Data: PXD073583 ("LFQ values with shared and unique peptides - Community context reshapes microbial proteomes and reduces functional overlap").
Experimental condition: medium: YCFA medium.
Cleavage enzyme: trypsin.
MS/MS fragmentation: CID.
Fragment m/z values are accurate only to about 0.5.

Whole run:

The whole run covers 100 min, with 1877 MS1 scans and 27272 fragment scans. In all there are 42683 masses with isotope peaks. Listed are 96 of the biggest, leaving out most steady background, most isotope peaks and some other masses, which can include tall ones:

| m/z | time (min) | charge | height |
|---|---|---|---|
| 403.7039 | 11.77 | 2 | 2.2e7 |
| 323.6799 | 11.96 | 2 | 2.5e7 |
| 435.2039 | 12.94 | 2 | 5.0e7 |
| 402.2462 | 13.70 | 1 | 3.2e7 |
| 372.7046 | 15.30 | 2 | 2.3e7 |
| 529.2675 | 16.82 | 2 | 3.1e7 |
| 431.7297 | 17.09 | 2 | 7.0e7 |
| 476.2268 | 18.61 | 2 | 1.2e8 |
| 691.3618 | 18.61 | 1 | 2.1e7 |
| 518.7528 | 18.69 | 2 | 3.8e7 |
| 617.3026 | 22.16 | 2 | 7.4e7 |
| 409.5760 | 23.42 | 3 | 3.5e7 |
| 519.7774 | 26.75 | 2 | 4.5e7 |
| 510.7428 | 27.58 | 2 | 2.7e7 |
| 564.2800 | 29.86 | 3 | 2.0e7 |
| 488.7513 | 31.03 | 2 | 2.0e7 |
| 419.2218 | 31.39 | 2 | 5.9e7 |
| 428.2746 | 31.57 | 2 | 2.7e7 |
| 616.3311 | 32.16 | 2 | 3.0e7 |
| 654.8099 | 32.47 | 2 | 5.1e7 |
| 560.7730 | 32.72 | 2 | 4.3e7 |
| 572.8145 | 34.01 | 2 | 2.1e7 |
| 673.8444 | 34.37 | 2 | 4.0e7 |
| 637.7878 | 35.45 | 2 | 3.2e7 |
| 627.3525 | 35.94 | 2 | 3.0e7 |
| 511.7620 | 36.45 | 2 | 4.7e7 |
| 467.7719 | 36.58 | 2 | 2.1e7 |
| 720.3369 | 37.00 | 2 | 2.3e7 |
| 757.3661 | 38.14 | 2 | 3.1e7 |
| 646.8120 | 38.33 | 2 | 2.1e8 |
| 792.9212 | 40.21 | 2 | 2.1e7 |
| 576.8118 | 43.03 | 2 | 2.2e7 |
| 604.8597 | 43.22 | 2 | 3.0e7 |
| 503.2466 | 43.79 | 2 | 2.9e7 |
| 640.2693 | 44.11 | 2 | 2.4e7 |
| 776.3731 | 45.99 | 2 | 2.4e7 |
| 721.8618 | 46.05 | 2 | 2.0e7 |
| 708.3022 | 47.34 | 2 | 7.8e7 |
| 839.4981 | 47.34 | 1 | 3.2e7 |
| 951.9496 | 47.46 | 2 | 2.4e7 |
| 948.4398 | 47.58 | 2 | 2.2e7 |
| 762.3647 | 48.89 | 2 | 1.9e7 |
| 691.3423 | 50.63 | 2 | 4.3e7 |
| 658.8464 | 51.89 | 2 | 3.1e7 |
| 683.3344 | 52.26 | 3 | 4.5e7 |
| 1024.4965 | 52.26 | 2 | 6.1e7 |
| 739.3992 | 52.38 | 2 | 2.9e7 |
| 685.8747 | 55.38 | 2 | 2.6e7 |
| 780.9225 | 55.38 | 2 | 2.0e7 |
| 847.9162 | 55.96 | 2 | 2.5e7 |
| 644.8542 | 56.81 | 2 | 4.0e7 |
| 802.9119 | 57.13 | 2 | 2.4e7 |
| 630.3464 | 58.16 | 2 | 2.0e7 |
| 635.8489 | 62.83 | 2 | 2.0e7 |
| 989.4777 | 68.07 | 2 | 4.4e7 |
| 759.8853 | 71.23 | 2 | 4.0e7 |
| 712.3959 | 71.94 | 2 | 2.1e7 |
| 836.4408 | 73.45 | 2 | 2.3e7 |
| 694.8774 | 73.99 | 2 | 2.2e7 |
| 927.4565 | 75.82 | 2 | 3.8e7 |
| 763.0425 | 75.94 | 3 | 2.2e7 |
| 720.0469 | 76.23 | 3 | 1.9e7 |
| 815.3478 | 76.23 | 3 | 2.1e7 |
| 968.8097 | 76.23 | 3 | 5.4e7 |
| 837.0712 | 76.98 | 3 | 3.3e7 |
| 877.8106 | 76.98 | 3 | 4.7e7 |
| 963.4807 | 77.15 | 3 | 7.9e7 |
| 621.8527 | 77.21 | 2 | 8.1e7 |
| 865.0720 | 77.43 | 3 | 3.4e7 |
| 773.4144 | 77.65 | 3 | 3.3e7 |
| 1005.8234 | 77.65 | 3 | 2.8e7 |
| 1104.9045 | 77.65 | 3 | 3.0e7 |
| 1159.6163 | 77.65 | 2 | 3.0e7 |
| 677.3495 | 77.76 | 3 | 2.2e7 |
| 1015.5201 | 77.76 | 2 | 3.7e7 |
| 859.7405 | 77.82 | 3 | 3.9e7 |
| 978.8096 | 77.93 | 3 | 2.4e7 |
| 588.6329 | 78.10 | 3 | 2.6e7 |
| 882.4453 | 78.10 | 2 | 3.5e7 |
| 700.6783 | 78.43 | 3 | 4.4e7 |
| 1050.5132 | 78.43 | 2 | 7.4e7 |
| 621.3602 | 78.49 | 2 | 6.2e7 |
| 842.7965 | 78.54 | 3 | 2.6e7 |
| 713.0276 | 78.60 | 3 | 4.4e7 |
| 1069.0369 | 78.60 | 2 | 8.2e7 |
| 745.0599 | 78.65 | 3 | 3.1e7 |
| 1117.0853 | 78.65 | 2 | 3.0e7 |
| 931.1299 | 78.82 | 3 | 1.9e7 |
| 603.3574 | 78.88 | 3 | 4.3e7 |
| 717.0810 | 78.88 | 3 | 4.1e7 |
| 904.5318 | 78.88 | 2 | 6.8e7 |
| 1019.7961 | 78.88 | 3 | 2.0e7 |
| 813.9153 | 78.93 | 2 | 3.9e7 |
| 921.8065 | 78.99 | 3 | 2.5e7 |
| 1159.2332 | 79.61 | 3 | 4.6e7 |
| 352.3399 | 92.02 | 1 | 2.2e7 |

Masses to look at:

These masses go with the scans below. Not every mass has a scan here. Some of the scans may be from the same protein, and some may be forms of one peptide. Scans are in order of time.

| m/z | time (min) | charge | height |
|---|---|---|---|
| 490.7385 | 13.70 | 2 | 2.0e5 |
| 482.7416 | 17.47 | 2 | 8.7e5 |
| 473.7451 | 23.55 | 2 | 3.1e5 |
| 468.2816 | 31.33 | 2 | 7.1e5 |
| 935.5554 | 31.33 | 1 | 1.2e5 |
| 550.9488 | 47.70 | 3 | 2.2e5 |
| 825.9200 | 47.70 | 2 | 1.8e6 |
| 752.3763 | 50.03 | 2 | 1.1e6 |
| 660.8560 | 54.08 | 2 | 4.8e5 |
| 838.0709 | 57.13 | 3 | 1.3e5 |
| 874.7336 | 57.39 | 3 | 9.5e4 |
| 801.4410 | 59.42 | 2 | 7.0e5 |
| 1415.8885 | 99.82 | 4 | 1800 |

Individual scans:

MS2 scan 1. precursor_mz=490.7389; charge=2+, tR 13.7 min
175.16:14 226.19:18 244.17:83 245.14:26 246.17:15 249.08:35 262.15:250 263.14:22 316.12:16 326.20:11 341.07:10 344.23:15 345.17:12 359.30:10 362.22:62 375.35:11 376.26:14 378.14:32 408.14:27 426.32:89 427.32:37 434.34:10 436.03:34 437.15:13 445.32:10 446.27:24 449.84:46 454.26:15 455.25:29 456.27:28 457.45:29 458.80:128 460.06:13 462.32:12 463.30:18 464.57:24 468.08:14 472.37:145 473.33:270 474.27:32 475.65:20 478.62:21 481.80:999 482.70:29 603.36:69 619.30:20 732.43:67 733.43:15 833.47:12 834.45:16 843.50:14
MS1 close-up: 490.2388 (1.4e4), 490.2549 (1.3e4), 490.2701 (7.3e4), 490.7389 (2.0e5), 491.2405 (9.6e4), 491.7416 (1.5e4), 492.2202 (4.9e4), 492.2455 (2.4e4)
Proposed sequence: M[+15.9949]TELQSQK
Confidence: firm, 99%
Protein: Uncharacterized protein (SAMN02745229_03920, A0A1M6FI93, Butyrivibrio fibrisolvens)
Peaks accounted for:
y3	362.22
y5	603.36
y6	732.43
b2	249.08
b3	378.14
b5	619.30
y4-H2O	472.37
y4-NH3 or b4-H2O	473.33
precursor-H2O(2+)	481.80
y6 13C	733.43

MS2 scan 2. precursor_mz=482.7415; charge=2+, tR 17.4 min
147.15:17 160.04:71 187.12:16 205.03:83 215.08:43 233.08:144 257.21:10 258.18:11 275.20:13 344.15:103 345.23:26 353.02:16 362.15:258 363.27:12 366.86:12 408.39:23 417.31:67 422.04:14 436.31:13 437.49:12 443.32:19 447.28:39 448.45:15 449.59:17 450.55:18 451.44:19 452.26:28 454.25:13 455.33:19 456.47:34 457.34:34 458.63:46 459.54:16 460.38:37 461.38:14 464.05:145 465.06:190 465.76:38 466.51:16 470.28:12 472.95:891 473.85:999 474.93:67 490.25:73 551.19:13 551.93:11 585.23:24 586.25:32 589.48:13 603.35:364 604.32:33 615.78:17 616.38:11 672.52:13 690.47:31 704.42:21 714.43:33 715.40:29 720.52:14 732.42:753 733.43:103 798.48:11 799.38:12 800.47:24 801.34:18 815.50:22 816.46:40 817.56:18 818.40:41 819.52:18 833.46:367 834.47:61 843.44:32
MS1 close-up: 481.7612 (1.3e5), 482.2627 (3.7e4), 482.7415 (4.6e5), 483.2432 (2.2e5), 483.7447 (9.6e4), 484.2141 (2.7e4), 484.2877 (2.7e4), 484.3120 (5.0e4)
Against scan 1, the neutral mass is about 15.99 Da lighter. Shared peaks include that scan's y5 and y6. Moved by the same mass: that scan's b2 to 233.08.
Proposed sequence: MTELQSQK
Confidence: firm, 99%
Protein: Uncharacterized protein (SAMN02745229_03920, A0A1M6FI93, Butyrivibrio fibrisolvens)
Peaks accounted for:
y4	490.25
y5	603.35
y6	732.42
y7	833.46
y7(2+)	417.31
b2	233.08
b6	690.47
b7	818.40
y6-H2O	714.43
y7-H2O	815.50
y7-NH3	816.46
b2-H2O	215.08
b7-H2O	800.47
a2	205.03
a4	447.28
b3-H2O or y3-H2O	344.15
b3 or y3	362.15
precursor-H2O(2+)	473.85
y5 13C	604.32
y6 13C	733.43
y7-NH3 13C	817.56
b7 13C	819.52
y7 13C	834.47

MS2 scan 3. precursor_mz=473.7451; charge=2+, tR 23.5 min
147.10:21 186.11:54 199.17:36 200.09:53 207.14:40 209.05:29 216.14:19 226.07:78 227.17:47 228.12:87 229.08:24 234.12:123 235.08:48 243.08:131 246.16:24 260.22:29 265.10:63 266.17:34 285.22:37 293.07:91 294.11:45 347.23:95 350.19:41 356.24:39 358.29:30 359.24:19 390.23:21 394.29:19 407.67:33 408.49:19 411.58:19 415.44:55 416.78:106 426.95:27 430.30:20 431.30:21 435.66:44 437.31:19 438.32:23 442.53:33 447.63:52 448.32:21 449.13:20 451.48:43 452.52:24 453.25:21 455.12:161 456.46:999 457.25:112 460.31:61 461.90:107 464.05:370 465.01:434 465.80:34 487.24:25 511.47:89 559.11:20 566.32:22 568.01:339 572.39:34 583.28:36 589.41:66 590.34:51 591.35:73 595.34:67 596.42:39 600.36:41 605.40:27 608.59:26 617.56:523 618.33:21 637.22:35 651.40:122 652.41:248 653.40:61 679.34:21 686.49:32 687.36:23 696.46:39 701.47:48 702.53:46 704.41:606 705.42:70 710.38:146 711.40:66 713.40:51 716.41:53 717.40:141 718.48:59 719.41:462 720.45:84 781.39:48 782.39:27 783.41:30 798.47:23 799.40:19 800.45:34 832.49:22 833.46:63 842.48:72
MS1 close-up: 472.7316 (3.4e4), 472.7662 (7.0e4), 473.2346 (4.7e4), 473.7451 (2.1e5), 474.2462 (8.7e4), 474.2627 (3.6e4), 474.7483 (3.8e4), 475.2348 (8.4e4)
Proposed sequence: NQDELISK
Confidence: firm, 99%
Protein: 23S rRNA (Uracil1939-C5)-methyltransferase (SAMN02745229_00789, A0A1M5UYY7, Butyrivibrio fibrisolvens)
Peaks accounted for:
y1	147.10
y2	234.12
y3	347.23
y4	460.31
y5	589.41
y6	704.41
y7	832.49
y7(2+)	416.78
b2	243.08
b4	487.24
b5	600.36
b6	713.40
b7	800.45
b2-NH3	226.07
b5-NH3	583.28
b7-NH3	783.41
precursor-H2O(2+)	465.01
y6 13C	705.42

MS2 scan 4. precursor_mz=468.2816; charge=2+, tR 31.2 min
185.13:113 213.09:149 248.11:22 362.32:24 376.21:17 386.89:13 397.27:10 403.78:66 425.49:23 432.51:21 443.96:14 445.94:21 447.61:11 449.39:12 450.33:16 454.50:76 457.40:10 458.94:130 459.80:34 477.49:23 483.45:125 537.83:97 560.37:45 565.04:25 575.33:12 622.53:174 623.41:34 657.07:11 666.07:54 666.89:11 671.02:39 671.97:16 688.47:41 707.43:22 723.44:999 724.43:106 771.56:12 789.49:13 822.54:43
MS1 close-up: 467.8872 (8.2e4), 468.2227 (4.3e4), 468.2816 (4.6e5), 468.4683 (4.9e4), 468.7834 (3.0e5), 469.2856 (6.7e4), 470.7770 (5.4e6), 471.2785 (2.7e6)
Proposed sequence: IVYQALTK
Confidence: firm, 99%
Protein: 2,3-bisphosphoglycerate-independent phosphoglycerate mutase (gpmI, G0VNR3, Megasphaera elsdenii)
Peaks accounted for:
y2	248.11
y5	560.37
y6	723.44
y6(2+)	362.32
y7	822.54
b2	213.09
b5	575.33
b6	688.47
b7	789.49
a2	185.13
y6 13C	724.43

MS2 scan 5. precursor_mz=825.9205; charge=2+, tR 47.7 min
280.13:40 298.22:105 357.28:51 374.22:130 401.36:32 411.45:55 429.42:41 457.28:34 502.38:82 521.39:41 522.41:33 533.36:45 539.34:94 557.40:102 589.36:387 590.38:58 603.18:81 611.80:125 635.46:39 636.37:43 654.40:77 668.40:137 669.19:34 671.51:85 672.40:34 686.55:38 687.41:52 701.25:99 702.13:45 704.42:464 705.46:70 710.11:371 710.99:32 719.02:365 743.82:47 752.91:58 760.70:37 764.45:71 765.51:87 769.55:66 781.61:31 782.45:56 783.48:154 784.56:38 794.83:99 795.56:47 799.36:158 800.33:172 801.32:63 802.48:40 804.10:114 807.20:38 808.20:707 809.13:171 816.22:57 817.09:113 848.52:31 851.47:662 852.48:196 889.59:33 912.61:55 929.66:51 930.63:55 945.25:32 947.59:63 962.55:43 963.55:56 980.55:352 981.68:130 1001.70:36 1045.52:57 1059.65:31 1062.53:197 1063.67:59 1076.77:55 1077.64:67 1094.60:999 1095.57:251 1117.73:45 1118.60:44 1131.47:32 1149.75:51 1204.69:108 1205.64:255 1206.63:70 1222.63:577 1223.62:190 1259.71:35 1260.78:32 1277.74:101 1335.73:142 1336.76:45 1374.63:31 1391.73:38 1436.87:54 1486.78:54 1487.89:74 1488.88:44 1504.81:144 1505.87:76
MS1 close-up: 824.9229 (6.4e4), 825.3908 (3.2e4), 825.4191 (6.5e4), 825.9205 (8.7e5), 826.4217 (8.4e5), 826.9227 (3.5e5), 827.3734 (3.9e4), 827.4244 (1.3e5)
Proposed sequence: LTTLQNEFDSQNIK
Confidence: firm, 99%
Protein: Uncharacterized protein (SAMN02745229_03920, A0A1M6FI93, Butyrivibrio fibrisolvens)
Peaks accounted for:
y3	374.22
y4	502.38
y5	589.36
y6	704.42
y7	851.47
y8	980.55
y9	1094.60
y10	1222.63
y10(2+)	611.80
y11	1335.73
y11(2+)	668.40
y12	1436.87
y12(2+)	719.02
y13(2+)	769.55
b4	429.42
b5	557.40
b6	671.51
b7	800.33
b8	947.59
b9	1062.53
b11	1277.74
b12	1391.73
b13	1504.81
y3-NH3	357.28
y6-NH3	687.41
y8-H2O	962.55
y8-NH3	963.55
y9-NH3	1077.64
y10-H2O	1204.69
y10-NH3	1205.64
y12-H2O(2+)	710.11
b3-H2O	298.22
b4-H2O	411.45
b5-H2O	539.34
b6-NH3	654.40
b7-H2O	782.45
b7-NH3	783.48
b9-NH3	1045.52
b11-H2O	1259.71
b12-NH3	1374.63
b13-H2O	1486.78
a4	401.36
precursor-H2O(2+)	817.09
y5 13C	590.38
b6 13C	672.40
y6 13C	705.46
b7-NH3 13C	784.56
b7 13C	801.32
y7 13C	852.48
y8 13C	981.68
b9 13C	1063.67
y9 13C	1095.57
y10-NH3 13C	1206.63
y10 13C	1223.62
y11 13C	1336.76
b13 13C	1505.87

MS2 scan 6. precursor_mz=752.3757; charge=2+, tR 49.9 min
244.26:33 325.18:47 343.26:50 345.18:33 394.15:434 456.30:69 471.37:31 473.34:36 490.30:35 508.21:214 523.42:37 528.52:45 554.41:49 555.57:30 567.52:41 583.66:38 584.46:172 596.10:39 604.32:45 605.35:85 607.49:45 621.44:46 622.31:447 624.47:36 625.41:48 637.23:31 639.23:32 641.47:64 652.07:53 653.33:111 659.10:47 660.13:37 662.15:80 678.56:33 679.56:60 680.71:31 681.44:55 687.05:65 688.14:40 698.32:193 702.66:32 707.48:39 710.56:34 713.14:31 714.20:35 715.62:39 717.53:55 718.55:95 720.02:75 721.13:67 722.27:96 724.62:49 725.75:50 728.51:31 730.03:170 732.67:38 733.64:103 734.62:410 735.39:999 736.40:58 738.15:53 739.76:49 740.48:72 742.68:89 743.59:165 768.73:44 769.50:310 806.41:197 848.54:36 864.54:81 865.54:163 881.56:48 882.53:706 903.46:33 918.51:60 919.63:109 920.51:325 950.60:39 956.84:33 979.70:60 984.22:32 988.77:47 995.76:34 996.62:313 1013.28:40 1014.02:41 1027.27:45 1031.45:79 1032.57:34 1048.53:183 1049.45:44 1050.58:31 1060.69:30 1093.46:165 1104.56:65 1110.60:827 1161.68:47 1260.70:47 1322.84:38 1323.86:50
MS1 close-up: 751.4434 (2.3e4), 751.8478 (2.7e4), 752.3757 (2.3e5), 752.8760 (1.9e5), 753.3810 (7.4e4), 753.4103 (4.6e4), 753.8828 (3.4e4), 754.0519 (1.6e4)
Proposed sequence: ITQIQNAINNPDY
Confidence: firm, 99%
Protein: Uncharacterized protein (SAMN02745229_03920, A0A1M6FI93, Butyrivibrio fibrisolvens)
Peaks accounted for:
y3	394.15
y4	508.21
y5	622.31
y6	735.39
y7	806.41
y8	920.51
y9	1048.53
y10	1161.68
b3	343.26
b4	456.30
b5	584.46
b6	698.32
b7	769.50
b8	882.53
b9	996.62
b10	1110.60
b12	1322.84
y4-H2O	490.30
y5-H2O	604.32
y5-NH3	605.35
y8-NH3	903.46
y9-NH3	1031.45
b3-H2O	325.18
b6-NH3	681.44
b8-H2O	864.54
b8-NH3	865.54
precursor-H2O(2+)	743.59
y6 13C	736.40
y9-NH3 13C	1032.57
y9 13C	1049.45

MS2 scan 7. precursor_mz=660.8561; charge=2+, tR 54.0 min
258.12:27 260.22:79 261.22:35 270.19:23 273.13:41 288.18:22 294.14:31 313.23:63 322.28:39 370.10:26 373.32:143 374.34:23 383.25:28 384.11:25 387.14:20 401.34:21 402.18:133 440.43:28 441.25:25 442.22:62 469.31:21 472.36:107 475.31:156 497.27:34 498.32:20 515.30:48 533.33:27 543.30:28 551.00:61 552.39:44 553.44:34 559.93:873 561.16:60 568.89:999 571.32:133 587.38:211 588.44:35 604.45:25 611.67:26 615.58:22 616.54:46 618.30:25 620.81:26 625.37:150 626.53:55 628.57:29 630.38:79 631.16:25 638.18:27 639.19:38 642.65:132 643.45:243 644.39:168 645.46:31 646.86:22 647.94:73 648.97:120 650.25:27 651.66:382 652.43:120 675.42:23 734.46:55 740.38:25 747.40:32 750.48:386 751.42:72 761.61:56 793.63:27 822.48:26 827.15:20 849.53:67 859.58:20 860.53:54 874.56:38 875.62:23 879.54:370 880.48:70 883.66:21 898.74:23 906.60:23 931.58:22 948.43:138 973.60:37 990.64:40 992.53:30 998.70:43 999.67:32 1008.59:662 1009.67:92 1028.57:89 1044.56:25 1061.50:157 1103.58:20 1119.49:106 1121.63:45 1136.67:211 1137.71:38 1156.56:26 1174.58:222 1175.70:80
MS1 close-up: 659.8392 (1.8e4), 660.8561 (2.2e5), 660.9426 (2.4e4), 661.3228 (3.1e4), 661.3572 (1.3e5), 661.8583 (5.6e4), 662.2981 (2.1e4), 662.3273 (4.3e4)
Proposed sequence: ALQEEYDVLIK
Confidence: firm, 99%
Protein: Uncharacterized protein (SAMN02745229_03920, A0A1M6FI93, Butyrivibrio fibrisolvens)
Peaks accounted for:
y2	260.22
y3	373.32
y4	472.36
y5	587.38
y6	750.48
y7	879.54
y8	1008.59
y9	1136.67
y9(2+)	568.89
y10(2+)	625.37
b3	313.23
b4	442.22
b5	571.32
b6	734.46
b7	849.53
b8	948.43
b9	1061.50
b10	1174.58
y8-H2O	990.64
y9-NH3	1119.49
y9-H2O(2+)	559.93
b9-NH3	1044.56
b10-H2O	1156.56
precursor-H2O(2+)	651.66
y3 13C	374.34
y5 13C	588.44
y6 13C	751.42
y7 13C	880.48
y8 13C	1009.67
y9 13C	1137.71
b10 13C	1175.70

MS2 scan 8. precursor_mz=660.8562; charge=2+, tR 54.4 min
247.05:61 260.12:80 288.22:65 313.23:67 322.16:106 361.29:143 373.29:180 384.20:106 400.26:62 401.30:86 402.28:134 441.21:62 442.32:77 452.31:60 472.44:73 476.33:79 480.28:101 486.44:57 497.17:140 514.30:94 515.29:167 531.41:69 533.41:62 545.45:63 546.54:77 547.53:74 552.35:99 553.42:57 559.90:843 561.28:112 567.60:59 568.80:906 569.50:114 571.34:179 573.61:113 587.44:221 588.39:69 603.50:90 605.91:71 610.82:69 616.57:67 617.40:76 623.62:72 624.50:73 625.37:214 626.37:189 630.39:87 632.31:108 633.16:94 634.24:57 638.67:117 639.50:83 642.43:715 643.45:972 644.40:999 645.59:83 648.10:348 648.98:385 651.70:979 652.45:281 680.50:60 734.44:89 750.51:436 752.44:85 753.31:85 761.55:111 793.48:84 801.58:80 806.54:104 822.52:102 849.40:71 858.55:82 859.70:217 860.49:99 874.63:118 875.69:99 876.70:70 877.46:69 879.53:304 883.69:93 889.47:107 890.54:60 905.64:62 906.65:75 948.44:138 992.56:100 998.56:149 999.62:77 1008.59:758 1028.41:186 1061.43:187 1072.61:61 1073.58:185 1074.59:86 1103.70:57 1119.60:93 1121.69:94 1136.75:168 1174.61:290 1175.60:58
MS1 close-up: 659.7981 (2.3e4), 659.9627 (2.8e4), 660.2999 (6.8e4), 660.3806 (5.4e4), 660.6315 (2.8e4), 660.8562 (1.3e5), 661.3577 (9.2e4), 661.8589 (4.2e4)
Same precursor as scan 7 and at about the same time. The peaks in common include that scan's y4, y5, y6, y7, y8, y9, y9(2+) and y10(2+).
Proposed sequence: ALQEEYDVLIK
Confidence: firm, 99%
Protein: Uncharacterized protein (SAMN02745229_03920, A0A1M6FI93, Butyrivibrio fibrisolvens)
Peaks accounted for:
y2	260.12
y3	373.29
y4	472.44
y5	587.44
y6	750.51
y7	879.53
y8	1008.59
y9	1136.75
y9(2+)	568.80
y10(2+)	625.37
b3	313.23
b4	442.32
b5	571.34
b6	734.44
b7	849.40
b8	948.44
b10	1174.61
y9-NH3	1119.60
precursor-H2O(2+)	651.70
y5 13C	588.39
b10 13C	1175.60

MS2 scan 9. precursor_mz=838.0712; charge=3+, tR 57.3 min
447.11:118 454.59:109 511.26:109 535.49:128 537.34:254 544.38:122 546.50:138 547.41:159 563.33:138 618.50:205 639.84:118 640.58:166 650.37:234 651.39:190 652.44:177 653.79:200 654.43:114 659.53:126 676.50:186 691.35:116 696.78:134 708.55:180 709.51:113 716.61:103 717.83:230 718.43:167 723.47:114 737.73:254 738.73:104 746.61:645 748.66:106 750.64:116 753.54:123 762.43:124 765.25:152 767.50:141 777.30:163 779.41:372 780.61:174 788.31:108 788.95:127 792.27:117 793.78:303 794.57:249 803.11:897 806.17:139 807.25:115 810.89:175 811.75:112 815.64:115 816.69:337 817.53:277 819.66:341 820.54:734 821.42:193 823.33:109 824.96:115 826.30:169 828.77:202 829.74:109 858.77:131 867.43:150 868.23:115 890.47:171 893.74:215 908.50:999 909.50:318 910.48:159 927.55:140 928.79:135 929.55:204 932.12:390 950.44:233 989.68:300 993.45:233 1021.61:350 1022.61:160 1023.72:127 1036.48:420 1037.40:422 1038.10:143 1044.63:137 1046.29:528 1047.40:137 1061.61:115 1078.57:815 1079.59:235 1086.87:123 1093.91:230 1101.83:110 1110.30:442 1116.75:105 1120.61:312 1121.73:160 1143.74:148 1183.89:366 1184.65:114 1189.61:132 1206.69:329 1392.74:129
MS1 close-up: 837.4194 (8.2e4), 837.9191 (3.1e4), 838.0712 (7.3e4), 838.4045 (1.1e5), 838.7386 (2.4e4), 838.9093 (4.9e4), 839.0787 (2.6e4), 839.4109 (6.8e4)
Proposed sequence: SQAELHNQLVDAQGIEEDIQM[+15.9949]K
Confidence: firm, 99%
Protein: Uncharacterized protein (SAMN02745229_03920, A0A1M6FI93, Butyrivibrio fibrisolvens)
Peaks accounted for:
y4	535.49
y5	650.37
y6	779.41
y9	1078.57
y10	1206.69
y12	1392.74
b10	1120.61
b11(2+)	618.50
b17(2+)	932.12
b18(2+)	989.68
b19(2+)	1046.29
b20(2+)	1110.30
b21(2+)	1183.89
y9-NH3	1061.61
y10-NH3	1189.61
y13(2+) or b14(2+)	746.61
b7-H2O or y6-NH3	762.43
y14(2+) or b15(2+)	803.11
b8-H2O or y7-H2O	890.47
y7 or b8	908.50
y8 or b9	1021.61
y9 13C	1079.59
b10 13C	1121.73

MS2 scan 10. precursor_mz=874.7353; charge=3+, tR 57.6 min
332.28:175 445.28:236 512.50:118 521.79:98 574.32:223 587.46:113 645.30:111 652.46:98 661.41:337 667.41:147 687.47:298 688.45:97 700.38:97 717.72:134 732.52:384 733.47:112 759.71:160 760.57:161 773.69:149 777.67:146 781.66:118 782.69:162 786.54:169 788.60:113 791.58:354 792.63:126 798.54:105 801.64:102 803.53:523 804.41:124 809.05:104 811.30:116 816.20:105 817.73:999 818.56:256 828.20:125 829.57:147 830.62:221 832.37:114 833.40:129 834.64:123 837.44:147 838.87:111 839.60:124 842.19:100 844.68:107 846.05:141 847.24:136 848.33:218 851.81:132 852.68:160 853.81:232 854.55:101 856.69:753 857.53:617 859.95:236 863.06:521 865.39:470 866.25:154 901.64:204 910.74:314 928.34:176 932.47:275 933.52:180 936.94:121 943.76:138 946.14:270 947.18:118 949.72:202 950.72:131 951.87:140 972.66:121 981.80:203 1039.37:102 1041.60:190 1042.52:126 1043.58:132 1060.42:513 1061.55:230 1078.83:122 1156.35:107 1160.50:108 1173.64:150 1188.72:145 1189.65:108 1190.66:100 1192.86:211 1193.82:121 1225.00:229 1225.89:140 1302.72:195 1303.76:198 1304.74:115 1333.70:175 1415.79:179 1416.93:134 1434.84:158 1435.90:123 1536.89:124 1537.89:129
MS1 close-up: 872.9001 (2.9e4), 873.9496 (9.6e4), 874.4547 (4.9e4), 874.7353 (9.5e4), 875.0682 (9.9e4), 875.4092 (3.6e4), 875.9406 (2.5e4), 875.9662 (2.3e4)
Proposed sequence: EAADKGQNNLFTGSEQEAADELER
Confidence: firm, 99%
Protein: asparagine synthase (glutamine-hydrolyzing) (SAMN02745229_01328, A0A1M5XUA2, Butyrivibrio fibrisolvens)
Peaks accounted for:
y5	661.41
y6	732.52
y7	803.53
y8	932.47
y9	1060.42
y12	1333.70
y12(2+)	667.41
y13	1434.84
y14(2+)	791.58
b7	700.38
b10	1041.60
b11	1188.72
b12(2+)	645.30
b16(2+)	846.05
b17(2+)	910.74
b18(2+)	946.14
b19(2+)	981.80
b20(2+)	1039.37
y9-NH3	1043.58
b14(2+) or y13(2+)	717.72
y6 13C	733.47
y7 13C	804.41
y8 13C	933.52
b10 13C	1042.52
y9 13C	1061.55
y13 13C	1435.90

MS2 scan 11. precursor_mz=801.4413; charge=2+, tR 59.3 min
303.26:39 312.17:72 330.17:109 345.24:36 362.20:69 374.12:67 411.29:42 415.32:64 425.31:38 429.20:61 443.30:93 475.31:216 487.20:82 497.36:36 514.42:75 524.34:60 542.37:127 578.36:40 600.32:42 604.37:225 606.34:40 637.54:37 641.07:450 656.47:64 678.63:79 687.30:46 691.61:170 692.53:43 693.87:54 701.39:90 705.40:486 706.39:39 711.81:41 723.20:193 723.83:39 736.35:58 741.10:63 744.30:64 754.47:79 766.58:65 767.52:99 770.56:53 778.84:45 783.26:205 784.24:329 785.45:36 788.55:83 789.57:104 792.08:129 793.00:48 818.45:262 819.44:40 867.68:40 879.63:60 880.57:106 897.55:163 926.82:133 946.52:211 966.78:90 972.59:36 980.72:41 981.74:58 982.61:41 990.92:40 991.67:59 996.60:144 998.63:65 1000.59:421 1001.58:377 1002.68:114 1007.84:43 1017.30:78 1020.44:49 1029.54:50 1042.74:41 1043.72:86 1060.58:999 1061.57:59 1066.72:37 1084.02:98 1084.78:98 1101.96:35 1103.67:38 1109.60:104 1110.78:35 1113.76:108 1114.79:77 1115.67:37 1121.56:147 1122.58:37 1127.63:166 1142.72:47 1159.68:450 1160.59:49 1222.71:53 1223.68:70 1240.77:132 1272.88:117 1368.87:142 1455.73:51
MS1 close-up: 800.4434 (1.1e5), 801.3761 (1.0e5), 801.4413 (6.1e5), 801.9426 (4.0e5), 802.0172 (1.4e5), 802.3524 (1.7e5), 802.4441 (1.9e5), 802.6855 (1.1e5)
Proposed sequence: LSEIVNQITELQSK
Confidence: firm, 99%
Protein: Uncharacterized protein (SAMN02745229_03920, A0A1M6FI93, Butyrivibrio fibrisolvens)
Peaks accounted for:
y3	362.20
y4	475.31
y5	604.37
y6	705.40
y7	818.45
y8	946.52
y9	1060.58
y10	1159.68
y11	1272.88
y12(2+)	701.39
b3	330.17
b4	443.30
b5	542.37
b6	656.47
b8	897.55
b9	998.63
b10	1127.63
b11	1240.77
b12	1368.87
b13	1455.73
y3-NH3	345.24
y6-H2O	687.30
y10-NH3	1142.72
b3-H2O	312.17
b4-H2O	425.31
b5-H2O	524.34
b7-NH3	767.52
b8-NH3	880.57
b10-H2O	1109.60
b11-H2O	1222.71
b11-NH3	1223.68
a4	415.32
a5	514.42
y6 13C	706.39
y7 13C	819.44
y9 13C	1061.57
b10-H2O 13C	1110.78
y10 13C	1160.59

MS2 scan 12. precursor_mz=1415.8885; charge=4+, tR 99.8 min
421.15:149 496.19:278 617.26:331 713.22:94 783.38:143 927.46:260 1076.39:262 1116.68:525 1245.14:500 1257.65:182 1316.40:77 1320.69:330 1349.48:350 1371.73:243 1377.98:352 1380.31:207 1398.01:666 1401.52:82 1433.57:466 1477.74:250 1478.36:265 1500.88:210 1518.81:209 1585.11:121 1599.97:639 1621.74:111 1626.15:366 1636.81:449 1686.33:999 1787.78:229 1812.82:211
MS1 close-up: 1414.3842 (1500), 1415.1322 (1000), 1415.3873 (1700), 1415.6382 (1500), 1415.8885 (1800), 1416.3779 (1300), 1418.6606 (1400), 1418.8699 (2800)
Proposed sequence: unidentified

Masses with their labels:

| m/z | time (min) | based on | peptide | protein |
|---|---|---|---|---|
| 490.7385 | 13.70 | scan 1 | M[+15.9949]TELQSQK | Uncharacterized protein (A0A1M6FI93) |
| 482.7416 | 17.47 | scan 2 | MTELQSQK | Uncharacterized protein (A0A1M6FI93) |
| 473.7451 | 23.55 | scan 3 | NQDELISK | 23S rRNA (Uracil1939-C5)-methyltransferase (A0A1M5UYY7) |
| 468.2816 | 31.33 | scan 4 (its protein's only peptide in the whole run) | IVYQALTK | gpmI (rests on one peptide) |
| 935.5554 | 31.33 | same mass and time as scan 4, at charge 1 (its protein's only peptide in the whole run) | IVYQALTK | gpmI (rests on one peptide) |
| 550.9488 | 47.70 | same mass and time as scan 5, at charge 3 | LTTLQNEFDSQNIK | Uncharacterized protein (A0A1M6FI93) |
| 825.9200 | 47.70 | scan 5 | LTTLQNEFDSQNIK | Uncharacterized protein (A0A1M6FI93) |
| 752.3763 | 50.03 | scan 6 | ITQIQNAINNPDY | Uncharacterized protein (A0A1M6FI93) |
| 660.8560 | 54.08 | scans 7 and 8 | ALQEEYDVLIK | Uncharacterized protein (A0A1M6FI93) |
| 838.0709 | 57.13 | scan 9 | SQAELHNQLVDAQGIEEDIQM[+15.9949]K | Uncharacterized protein (A0A1M6FI93) |
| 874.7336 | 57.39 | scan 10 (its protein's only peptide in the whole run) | EAADKGQNNLFTGSEQEAADELER | asparagine synthase (glutamine-hydrolyzing) (A0A1M5XUA2) (rests on one peptide) |
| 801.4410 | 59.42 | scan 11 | LSEIVNQITELQSK | Uncharacterized protein (A0A1M6FI93) |
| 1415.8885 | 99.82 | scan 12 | unlabelled | - |

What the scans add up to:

- Scans 1, 2, 5, 6, 7, 8, 9 and 11: 6 peptides of Uncharacterized protein (SAMN02745229_03920, A0A1M6FI93, Butyrivibrio fibrisolvens). These scans cover residues 331-358, 398-438 and 452-464 of its 464 residues.